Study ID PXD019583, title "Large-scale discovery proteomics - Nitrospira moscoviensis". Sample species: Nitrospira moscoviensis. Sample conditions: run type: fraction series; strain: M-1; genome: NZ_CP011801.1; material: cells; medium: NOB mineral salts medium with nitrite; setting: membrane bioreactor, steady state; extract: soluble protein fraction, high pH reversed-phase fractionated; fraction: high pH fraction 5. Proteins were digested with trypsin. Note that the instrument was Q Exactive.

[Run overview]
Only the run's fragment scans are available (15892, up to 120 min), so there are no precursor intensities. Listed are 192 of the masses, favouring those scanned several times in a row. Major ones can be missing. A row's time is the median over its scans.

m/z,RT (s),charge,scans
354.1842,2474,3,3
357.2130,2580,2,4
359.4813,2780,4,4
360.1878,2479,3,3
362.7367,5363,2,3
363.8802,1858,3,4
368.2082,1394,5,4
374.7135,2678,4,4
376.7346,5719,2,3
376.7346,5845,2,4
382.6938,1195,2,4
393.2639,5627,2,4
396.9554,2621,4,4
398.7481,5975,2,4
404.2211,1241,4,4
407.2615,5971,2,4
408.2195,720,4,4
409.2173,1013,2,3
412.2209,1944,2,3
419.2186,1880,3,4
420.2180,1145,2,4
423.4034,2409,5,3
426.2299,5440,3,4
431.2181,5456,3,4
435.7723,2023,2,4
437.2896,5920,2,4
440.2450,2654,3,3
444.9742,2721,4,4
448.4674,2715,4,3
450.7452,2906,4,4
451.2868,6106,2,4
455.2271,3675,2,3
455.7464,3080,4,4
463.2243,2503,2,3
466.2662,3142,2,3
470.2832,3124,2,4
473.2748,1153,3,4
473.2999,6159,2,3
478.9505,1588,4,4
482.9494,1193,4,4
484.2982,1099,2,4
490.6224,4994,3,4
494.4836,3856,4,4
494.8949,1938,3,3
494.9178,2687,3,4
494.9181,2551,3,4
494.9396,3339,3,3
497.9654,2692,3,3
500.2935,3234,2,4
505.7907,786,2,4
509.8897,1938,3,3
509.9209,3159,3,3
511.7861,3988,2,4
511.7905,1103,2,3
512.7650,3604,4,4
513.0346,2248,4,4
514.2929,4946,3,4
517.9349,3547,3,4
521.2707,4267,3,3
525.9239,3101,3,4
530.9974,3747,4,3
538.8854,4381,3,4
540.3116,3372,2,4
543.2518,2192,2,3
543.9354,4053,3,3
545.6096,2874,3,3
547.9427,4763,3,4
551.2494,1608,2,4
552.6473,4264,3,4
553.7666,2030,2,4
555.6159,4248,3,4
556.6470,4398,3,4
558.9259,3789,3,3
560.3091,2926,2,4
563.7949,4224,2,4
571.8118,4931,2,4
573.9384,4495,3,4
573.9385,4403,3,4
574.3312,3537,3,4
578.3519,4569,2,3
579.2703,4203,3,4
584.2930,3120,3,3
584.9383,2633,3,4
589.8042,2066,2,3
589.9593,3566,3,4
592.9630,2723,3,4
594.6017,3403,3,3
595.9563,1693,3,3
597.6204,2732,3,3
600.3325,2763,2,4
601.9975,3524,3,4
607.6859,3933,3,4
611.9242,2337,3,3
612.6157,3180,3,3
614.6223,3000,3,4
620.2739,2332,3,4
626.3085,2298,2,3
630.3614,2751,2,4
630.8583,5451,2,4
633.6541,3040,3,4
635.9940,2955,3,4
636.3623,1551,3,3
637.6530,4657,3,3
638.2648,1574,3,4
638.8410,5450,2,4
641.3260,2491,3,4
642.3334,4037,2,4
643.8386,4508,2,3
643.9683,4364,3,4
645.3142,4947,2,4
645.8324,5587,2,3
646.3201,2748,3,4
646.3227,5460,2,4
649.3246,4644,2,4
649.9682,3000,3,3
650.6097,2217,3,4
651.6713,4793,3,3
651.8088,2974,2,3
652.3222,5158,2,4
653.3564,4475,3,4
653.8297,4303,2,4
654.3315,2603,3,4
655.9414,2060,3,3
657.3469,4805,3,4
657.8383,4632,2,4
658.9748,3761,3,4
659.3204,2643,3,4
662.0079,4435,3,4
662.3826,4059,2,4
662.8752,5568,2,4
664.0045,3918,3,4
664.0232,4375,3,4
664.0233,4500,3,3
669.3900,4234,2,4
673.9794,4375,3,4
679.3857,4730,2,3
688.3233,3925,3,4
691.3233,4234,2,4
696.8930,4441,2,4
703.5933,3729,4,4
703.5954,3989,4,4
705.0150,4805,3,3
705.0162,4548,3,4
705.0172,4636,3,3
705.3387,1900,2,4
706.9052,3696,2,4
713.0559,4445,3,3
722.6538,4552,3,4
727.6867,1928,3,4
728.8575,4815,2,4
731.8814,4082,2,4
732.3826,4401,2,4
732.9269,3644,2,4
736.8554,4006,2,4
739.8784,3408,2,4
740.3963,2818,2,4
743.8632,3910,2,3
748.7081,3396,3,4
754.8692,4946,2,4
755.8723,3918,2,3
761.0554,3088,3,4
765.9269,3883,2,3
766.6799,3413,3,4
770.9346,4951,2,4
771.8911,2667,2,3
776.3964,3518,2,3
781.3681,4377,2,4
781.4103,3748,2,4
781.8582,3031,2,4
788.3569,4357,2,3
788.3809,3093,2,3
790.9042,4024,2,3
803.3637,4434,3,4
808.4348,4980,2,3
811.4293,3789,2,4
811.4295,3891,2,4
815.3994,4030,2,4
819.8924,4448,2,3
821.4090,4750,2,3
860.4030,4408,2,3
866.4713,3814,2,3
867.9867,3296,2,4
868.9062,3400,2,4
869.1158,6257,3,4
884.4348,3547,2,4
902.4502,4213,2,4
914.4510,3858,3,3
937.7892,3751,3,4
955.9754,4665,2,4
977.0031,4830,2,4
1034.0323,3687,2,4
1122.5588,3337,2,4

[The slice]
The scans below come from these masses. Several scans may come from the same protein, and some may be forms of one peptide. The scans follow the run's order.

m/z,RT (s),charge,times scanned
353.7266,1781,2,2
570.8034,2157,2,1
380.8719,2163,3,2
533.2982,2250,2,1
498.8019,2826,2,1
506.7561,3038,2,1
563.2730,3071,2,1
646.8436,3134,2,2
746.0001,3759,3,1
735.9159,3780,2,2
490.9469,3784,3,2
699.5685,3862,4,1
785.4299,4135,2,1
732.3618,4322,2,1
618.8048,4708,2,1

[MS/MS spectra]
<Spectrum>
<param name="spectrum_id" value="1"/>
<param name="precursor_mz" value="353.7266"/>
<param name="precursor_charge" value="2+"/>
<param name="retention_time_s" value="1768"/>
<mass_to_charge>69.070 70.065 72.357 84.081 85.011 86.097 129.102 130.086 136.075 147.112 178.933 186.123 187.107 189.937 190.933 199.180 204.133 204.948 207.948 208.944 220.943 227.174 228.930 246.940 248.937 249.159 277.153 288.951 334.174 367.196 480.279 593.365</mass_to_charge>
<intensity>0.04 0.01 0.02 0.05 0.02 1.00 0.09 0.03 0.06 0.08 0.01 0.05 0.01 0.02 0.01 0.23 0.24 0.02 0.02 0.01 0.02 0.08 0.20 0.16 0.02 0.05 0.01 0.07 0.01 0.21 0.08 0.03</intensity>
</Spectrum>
Marked peaks: nothing assigned
Peptide: unassigned

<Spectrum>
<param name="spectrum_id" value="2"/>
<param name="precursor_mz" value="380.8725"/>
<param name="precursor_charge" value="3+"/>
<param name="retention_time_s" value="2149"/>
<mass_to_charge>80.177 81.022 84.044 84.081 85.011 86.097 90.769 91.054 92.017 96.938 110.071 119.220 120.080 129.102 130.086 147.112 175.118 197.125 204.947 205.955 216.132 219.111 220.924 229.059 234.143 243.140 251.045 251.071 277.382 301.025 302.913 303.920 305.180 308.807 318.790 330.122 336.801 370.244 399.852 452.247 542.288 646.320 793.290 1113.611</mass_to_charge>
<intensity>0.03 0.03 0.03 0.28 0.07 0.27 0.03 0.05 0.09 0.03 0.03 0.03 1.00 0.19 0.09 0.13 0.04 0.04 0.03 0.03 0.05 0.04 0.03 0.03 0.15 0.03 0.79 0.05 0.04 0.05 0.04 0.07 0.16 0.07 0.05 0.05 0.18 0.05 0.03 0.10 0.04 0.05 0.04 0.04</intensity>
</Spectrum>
Marked peaks:
84.044	Q-NH3 immonium
84.081	K-NH3 immonium
86.097	L/I immonium
120.080	b2-H2O²⁺
129.102	y1-H2O
130.086	y1-NH3
147.112	y1
216.132	y2-H2O
219.111	int. FA
234.143	y2
243.140	b4²⁺
305.180	y3
370.244	b3
452.247	y4
542.288	b5
Peptide: KQLDGFFASK (high, 99%)

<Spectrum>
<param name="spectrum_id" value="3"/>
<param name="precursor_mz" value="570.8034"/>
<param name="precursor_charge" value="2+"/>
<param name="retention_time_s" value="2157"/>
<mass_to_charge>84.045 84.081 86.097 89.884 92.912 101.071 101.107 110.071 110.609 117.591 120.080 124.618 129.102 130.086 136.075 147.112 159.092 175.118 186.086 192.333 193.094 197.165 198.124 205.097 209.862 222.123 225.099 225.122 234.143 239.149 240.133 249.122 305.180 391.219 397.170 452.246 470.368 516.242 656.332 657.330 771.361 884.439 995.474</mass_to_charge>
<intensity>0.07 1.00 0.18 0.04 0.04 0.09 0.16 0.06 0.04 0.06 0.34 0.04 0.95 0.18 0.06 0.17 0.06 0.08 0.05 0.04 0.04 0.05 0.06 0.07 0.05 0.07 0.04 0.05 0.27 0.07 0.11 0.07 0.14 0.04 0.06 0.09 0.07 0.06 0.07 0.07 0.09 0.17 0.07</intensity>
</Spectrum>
The same neutral mass as scan 2, at another charge and at about the same time. Shared peaks include that scan's y1, y2, y3 and y4.
Marked peaks:
84.045	Q-NH3 immonium
84.081	K-NH3 immonium
86.097	L/I immonium
101.071	Q immonium
101.107	a1
120.080	F immonium
129.102	y1-H2O
130.086	y1-NH3
147.112	y1
234.143	y2
239.149	b2-H2O
240.133	b2-NH3
305.180	y3
452.246	y4
656.332	y6
771.361	y7
884.439	y8
995.474	y9-NH3
Peptide: KQLDGFFASK (high, 99%)

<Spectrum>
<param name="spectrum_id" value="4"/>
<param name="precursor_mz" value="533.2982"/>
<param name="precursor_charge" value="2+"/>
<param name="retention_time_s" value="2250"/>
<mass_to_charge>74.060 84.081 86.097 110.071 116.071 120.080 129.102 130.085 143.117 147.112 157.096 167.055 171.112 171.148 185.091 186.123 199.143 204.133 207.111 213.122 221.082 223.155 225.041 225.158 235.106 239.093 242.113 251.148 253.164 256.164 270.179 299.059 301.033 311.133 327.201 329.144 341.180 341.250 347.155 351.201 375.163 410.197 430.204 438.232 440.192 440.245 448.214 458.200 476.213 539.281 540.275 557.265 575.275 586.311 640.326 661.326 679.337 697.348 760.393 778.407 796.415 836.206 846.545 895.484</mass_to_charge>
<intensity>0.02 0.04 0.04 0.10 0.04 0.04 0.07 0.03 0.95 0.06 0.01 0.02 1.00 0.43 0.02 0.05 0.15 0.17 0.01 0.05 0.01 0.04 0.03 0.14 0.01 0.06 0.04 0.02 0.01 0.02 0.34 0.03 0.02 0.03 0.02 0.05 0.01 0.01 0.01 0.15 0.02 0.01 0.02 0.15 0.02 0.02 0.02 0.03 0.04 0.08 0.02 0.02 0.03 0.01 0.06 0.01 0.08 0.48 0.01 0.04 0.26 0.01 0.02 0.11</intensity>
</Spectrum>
Marked peaks:
74.060	T immonium
84.081	K-NH3 immonium
120.080	F immonium
129.102	y1-H2O
130.085	y1-NH3
143.117	a2
147.112	y1
157.096	int. VG
171.112	b2
171.148	int. VV-CO
186.123	y2-H2O
199.143	int. VV
204.133	y2
207.111	int. SF-CO
235.106	int. SF
256.164	int. VVG
270.179	b3
347.155	int. GTTS
351.201	y3
438.232	y4
539.281	y5
640.326	y6
679.337	y7-H2O
697.348	y7
778.407	y8-H2O
796.415	y8
895.484	y9
Peptide: AVVVGTTSFGK (high, 99%)

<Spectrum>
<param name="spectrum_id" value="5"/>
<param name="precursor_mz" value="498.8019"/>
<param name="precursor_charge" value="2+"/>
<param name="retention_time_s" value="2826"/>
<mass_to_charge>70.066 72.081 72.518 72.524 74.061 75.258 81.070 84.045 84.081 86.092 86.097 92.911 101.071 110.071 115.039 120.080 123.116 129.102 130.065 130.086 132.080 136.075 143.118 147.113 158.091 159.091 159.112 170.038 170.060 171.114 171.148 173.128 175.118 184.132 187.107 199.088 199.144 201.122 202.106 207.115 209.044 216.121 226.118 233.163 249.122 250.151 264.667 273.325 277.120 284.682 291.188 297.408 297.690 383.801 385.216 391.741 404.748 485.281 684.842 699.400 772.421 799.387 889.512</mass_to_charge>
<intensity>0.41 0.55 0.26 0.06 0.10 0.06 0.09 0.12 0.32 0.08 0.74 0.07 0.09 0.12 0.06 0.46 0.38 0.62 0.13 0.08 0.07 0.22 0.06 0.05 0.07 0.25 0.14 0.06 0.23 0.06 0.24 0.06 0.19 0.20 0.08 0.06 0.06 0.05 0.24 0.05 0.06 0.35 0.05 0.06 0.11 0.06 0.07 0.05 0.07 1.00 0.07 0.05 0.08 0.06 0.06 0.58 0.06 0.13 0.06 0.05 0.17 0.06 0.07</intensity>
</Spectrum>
Marked peaks: nothing assigned
Peptide: not identified

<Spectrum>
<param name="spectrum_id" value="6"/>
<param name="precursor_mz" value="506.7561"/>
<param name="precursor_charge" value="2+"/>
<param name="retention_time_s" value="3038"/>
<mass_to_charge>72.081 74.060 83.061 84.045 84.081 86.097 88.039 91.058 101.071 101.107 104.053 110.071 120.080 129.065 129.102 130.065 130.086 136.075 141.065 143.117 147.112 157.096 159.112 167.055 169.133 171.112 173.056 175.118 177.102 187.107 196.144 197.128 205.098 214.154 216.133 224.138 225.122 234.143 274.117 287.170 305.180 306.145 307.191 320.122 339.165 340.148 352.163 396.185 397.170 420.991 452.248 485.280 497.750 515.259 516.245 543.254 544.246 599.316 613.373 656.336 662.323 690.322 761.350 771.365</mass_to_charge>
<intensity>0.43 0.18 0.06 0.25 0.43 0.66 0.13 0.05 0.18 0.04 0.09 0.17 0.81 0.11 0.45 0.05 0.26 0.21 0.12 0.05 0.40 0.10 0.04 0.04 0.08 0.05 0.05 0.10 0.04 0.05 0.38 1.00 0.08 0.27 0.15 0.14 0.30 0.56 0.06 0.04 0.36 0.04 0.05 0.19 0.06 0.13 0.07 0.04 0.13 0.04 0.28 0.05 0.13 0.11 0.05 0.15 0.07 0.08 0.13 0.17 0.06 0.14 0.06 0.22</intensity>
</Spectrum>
Against scan 3, this peptide measures about 128.09 Da lighter. Shared peaks include that scan's y1, y2, y3, y4, y6 and y7.
Marked peaks:
84.045	Q-NH3 immonium
84.081	K-NH3 immonium
86.097	L/I immonium
88.039	D immonium
101.071	a1
101.107	K immonium
120.080	F immonium
129.102	y1-H2O
130.086	y1-NH3
147.112	y1
173.056	int. DG
214.154	a2
216.133	y2-H2O
224.138	b2-H2O
225.122	b2-NH3
234.143	y2
287.170	y3-H2O
305.180	y3
306.145	int. FAS
320.122	int. DGF
339.165	b3-H2O
340.148	b3-NH3
352.163	int. GFF
396.185	b4-H2O
397.170	b4-NH3
452.248	y4
497.750	precursor-H2O²⁺
543.254	b5-H2O
599.316	y5
656.336	y6
690.322	b6-H2O
761.350	b7-H2O
771.365	y7
Peptide: QLDGFFASK (high, 99%)

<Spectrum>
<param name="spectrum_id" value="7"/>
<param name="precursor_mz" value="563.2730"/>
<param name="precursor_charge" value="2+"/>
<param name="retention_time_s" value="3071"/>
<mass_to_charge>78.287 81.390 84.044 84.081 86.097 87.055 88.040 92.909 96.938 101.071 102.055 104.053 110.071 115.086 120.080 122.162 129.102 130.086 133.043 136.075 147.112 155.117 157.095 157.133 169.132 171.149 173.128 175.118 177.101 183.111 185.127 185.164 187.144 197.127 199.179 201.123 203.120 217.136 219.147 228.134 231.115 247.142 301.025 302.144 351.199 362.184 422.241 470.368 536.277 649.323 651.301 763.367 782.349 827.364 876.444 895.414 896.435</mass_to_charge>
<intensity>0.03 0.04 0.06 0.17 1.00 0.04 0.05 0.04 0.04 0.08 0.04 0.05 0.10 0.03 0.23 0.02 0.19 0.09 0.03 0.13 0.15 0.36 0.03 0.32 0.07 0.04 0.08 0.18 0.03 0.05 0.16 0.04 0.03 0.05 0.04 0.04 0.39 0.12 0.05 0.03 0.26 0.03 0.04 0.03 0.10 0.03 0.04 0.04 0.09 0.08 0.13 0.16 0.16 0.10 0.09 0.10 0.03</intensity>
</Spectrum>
Marked peaks:
84.081	K-NH3 immonium
86.097	L/I immonium
88.040	D immonium
104.053	M immonium
120.080	F immonium
129.102	y1-H2O
130.086	y1-NH3
147.112	y1
203.120	a2
231.115	b2
351.199	y3
422.241	y4
536.277	y6
651.301	y7
782.349	y8
895.414	y9
Peptide: VMIMDGGAGFK (high, 99%)

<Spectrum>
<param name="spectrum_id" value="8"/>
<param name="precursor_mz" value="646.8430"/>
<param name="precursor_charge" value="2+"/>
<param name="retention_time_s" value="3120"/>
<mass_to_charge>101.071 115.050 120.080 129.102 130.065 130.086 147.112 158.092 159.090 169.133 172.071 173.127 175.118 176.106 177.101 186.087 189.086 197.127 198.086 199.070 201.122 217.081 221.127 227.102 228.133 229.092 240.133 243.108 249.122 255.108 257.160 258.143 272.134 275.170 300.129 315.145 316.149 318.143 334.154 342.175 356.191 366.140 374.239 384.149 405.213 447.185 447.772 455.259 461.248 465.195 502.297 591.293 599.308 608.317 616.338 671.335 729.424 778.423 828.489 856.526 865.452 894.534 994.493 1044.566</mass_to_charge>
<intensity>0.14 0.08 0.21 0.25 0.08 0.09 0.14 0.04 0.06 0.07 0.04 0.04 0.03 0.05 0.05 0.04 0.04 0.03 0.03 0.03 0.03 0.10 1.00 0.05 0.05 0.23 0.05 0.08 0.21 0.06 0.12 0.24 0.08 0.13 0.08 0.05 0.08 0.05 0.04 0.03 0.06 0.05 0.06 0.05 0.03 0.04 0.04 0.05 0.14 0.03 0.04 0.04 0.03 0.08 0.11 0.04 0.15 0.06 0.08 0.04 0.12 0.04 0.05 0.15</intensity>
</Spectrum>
Marked peaks:
101.071	Q immonium
120.080	F immonium
129.102	y1-H2O
130.086	y1-NH3
147.112	y1
189.086	int. SE-CO
199.070	int. SE-H2O
217.081	int. SE
221.127	a2
228.133	int. LN
243.108	int. NQ
249.122	b2
257.160	y2-H2O
258.143	y2-NH3
275.170	y2
316.149	int. SEV
318.143	b3-H2O
342.175	int. NQV
356.191	int. LNQ
374.239	y3
447.185	b4-H2O
455.259	int. VLNQ
465.195	b4
502.297	y4
599.308	y5-NH3
616.338	y5
729.424	y6
828.489	y7
1044.566	y9
Peptide: TFSEVLNQVQK (high, 99%)

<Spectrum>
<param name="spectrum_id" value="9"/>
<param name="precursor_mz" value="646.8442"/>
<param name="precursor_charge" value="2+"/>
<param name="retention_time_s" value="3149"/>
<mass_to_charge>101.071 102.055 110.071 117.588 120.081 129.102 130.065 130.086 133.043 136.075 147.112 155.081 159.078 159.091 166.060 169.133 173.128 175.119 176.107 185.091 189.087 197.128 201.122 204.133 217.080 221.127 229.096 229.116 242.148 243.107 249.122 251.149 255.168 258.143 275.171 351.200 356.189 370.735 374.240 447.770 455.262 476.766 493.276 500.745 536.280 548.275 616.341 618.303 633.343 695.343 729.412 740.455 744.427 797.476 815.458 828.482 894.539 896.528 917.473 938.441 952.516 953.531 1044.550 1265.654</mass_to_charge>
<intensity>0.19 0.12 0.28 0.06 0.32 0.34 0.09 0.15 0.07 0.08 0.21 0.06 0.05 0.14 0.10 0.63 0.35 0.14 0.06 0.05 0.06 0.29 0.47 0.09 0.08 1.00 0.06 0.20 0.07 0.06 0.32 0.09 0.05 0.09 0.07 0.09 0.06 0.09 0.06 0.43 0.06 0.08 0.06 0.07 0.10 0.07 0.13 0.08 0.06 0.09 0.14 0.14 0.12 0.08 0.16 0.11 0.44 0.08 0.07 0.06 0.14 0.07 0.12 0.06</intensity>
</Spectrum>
The same precursor as scan 8 and at about the same time. The peaks in common include scan 8's b2, y1, y2, y3, y5, y6, y7 and y9.
Marked peaks:
101.071	Q immonium
102.055	E immonium
120.081	F immonium
129.102	y1-H2O
130.086	y1-NH3
147.112	y1
221.127	a2
249.122	b2
258.143	y2-NH3
275.171	y2
356.189	int. LNQ
374.240	y3
455.262	int. VLNQ
616.341	y5
729.412	y6
828.482	y7
1044.550	y9
Peptide: TFSEVLNQVQK (high, 99%)

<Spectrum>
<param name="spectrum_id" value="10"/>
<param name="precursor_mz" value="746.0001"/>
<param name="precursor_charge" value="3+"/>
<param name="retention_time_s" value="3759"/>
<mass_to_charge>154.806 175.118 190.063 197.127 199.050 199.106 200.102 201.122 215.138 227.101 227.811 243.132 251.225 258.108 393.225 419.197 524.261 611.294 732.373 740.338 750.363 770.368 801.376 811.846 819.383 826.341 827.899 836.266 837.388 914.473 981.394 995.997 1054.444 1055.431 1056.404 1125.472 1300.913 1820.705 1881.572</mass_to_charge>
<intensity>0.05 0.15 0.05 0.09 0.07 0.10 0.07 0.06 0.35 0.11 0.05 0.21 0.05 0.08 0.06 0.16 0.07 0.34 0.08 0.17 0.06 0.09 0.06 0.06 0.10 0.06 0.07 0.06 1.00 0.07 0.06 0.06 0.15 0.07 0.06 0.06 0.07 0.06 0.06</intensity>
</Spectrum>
Marked peaks: nothing assigned
Peptide: unknown
Part of the spectrum fits: ELIEQHSLC[Carbamidomethyl]AGC[Carbamidomethyl]PESMAFR, 3+, precursor 745.67. Ions: y1 175.118, b2 243.132, y3 393.225, y5 611.294, y6 740.338, y7 837.388, y9 1054.444

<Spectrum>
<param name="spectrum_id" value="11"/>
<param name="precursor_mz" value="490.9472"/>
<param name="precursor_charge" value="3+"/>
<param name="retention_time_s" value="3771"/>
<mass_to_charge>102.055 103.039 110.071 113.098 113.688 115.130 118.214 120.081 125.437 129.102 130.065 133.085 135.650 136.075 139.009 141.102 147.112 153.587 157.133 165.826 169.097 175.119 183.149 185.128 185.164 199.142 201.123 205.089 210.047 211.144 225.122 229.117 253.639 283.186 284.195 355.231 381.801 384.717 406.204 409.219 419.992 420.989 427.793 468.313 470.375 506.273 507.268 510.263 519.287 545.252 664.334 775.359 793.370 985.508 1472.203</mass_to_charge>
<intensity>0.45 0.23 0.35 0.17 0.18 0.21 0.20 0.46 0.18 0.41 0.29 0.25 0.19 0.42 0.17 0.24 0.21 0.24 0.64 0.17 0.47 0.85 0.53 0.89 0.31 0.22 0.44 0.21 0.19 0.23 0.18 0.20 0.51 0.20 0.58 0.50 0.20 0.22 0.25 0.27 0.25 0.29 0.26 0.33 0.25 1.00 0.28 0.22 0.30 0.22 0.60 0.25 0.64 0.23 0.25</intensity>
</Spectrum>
Marked peaks:
102.055	E immonium
136.075	Y immonium
157.133	a2
175.119	y1
185.128	b2
253.639	y4²⁺
284.195	b3
355.231	int. AVIA
409.219	y3
468.313	b5
506.273	y4
664.334	y6
775.359	y7-H2O
793.370	y7
985.508	y9-H2O
Peptide: LAVIAPIEGTPAYR (high, 99%)

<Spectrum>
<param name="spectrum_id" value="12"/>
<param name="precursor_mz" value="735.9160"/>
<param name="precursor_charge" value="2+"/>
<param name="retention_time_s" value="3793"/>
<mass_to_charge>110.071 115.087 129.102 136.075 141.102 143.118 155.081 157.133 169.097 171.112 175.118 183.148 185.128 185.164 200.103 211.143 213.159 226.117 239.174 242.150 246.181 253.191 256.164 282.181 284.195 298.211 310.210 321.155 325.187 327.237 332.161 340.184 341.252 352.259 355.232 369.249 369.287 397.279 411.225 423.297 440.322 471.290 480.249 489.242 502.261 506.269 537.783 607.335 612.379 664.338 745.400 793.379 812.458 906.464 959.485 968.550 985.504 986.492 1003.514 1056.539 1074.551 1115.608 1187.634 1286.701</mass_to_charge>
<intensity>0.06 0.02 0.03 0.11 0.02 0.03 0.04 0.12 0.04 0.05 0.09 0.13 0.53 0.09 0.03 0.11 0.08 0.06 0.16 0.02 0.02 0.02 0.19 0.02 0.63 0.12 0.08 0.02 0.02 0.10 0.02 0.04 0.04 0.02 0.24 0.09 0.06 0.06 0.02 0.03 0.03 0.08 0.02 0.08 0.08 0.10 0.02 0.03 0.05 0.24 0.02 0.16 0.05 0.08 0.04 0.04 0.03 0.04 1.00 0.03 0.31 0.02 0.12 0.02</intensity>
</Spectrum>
Same neutral mass as scan 11, at another charge and at about the same time. Recurring here: that scan's b2, b3, y1, y4, y6 and y7.
Marked peaks:
136.075	Y immonium
141.102	int. AP-CO
143.118	int. AV-CO
157.133	a2
169.097	int. AP
171.112	int. AV
175.118	y1
183.148	int. PI-CO
185.128	b2
185.164	int. VI-CO
211.143	int. PI
213.159	int. VI
282.181	int. IAP
284.195	b3
321.155	y2-NH3
332.161	int. PAY
340.184	int. PIE
355.232	int. AVIA
397.279	b4
411.225	int. APIE
489.242	y4-NH3
502.261	y9²⁺
506.269	y4
537.783	y10²⁺
664.338	y6
793.379	y7
906.464	y8
985.504	y9-H2O
986.492	y9-NH3
1003.514	y9
1056.539	y10-H2O
1074.551	y10
1187.634	y11
1286.701	y12
Peptide: LAVIAPIEGTPAYR (high, 99%)

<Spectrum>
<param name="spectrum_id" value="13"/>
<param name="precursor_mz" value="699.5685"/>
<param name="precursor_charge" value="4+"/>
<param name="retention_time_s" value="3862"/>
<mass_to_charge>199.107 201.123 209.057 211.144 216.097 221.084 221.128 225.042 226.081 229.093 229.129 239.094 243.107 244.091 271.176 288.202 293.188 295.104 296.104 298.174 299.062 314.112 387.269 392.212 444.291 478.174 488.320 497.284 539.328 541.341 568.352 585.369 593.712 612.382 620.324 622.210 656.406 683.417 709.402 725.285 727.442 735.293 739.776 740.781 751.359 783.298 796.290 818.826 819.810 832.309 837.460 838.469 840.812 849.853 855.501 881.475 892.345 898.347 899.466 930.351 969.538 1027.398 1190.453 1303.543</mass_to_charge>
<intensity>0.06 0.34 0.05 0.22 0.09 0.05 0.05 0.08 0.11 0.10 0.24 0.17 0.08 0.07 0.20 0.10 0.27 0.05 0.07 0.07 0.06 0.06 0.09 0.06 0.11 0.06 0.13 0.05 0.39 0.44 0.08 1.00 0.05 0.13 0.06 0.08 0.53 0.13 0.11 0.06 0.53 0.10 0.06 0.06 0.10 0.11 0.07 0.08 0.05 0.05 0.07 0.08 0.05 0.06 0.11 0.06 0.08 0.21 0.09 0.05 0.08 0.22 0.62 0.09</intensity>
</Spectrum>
Marked peaks: nothing assigned
Peptide: unidentified

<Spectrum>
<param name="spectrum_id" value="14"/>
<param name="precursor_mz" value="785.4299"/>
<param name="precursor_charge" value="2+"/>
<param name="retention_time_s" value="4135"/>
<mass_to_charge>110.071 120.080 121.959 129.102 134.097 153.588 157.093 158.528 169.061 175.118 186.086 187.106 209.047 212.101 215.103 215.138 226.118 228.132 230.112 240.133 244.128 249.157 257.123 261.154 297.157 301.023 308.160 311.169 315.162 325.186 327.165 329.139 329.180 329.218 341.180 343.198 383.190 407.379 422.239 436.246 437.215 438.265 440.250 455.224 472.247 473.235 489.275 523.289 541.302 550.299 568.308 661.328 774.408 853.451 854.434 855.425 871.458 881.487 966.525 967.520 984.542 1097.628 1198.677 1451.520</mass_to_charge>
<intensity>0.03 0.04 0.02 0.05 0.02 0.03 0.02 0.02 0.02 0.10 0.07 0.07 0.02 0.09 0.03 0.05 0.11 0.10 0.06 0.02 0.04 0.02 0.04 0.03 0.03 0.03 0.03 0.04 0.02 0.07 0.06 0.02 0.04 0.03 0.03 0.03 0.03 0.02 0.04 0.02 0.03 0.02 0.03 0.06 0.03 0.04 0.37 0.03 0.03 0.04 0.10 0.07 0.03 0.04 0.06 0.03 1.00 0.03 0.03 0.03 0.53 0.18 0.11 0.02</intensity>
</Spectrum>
Marked peaks:
175.118	y1
187.106	int. SV
212.101	int. QT-H2O
215.138	int. TI
226.118	b3-H2O
228.132	int. VQ
230.112	int. QT
244.128	b3
311.169	int. VQT-H2O
325.186	int. QTI-H2O
329.180	int. VQT
343.198	int. QTI
383.190	int. PLGD
455.224	b5-H2O
472.247	y5-NH3
473.235	b5
489.275	y5
568.308	b6-H2O
661.328	y7
774.408	y8
853.451	y9-H2O
854.434	y9-NH3
871.458	y9
966.525	y10-H2O
967.520	y10-NH3
984.542	y10
1097.628	y11
1198.677	y12
Peptide: GSVQTILPLGDGSGLR (high, 99%)

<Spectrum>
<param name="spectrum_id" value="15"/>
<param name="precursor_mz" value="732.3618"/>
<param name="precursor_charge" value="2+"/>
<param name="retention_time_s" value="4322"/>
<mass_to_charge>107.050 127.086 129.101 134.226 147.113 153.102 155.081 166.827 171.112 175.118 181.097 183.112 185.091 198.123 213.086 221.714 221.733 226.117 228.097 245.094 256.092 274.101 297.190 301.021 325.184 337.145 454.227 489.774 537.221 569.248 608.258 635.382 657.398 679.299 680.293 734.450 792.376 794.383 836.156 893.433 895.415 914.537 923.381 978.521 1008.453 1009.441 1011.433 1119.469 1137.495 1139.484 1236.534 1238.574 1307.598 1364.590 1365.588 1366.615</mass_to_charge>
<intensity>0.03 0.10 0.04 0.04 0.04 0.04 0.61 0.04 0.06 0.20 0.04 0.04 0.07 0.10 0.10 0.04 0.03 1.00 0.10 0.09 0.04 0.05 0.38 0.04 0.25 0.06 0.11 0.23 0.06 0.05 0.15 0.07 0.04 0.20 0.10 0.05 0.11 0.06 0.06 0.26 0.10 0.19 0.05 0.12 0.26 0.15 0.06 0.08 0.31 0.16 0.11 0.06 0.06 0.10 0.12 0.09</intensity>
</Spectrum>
Marked peaks:
175.118	y1
256.092	b3-H2O
274.101	b3
489.774	y8²⁺
635.382	y5
734.450	y6
914.537	y8-CH4SO
Peptide: DGTPDPM[Oxidation]VFTLVR (fairly high, 90%)

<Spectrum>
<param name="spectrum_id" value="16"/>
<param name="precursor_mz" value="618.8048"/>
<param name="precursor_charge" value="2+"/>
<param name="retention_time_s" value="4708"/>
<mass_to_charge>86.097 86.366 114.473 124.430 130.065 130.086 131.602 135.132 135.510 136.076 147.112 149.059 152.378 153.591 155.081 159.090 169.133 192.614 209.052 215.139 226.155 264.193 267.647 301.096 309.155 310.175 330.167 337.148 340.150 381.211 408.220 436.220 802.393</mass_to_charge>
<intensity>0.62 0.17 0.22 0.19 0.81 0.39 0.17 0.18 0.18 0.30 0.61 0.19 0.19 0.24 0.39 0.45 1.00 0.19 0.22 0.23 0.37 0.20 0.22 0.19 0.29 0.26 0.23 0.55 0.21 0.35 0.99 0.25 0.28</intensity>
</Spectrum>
Marked peaks:
130.086	y1-NH3
136.076	Y immonium
147.112	y1
155.081	a2
159.090	W immonium
309.155	a4
310.175	y2
337.148	b4
381.211	y3
408.220	a5
436.220	b5
Peptide: [Gln->pyro-Glu]-QAGPVYAWAYK (high, 99%)

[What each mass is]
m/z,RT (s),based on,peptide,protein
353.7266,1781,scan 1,unassigned,-
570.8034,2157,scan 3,KQLDGFFASK,AmmeMemoRadiSam system protein B (A0A0K2GFQ7)
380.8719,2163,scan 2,KQLDGFFASK,AmmeMemoRadiSam system protein B (A0A0K2GFQ7)
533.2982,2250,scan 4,AVVVGTTSFGK,ctpA
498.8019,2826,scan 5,unassigned,-
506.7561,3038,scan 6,QLDGFFASK,AmmeMemoRadiSam system protein B (A0A0K2GFQ7)
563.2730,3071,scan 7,VMIMDGGAGFK,Uncharacterized protein (A0A0K2G6M2)
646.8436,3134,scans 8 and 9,TFSEVLNQVQK,ctpA
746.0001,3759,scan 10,unassigned,-
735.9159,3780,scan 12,LAVIAPIEGTPAYR,ctpA
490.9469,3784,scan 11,LAVIAPIEGTPAYR,ctpA
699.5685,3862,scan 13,unassigned,-
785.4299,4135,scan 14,GSVQTILPLGDGSGLR,ctpA
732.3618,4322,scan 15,DGTPDPM[Oxidation]VFTLVR,ctpA
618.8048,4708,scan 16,[Gln->pyro-Glu]-QAGPVYAWAYK,AmmeMemoRadiSam system protein B (A0A0K2GFQ7)

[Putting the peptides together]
- Scans 2, 3, 6 and 16: 3 peptides of AmmeMemoRadiSam system protein B (NITMOv2_3296, A0A0K2GFQ7). These scans cover residues 136-145 and 172-182 of its 414 residues.
- Scans 4, 8, 9, 11, 12, 14 and 15: 5 peptides of Carboxy-terminal-processing protease (ctpA, A0A0K2GG72). These scans cover residues 45-55, 115-128, 172-184 and 311-337 of its 442 residues.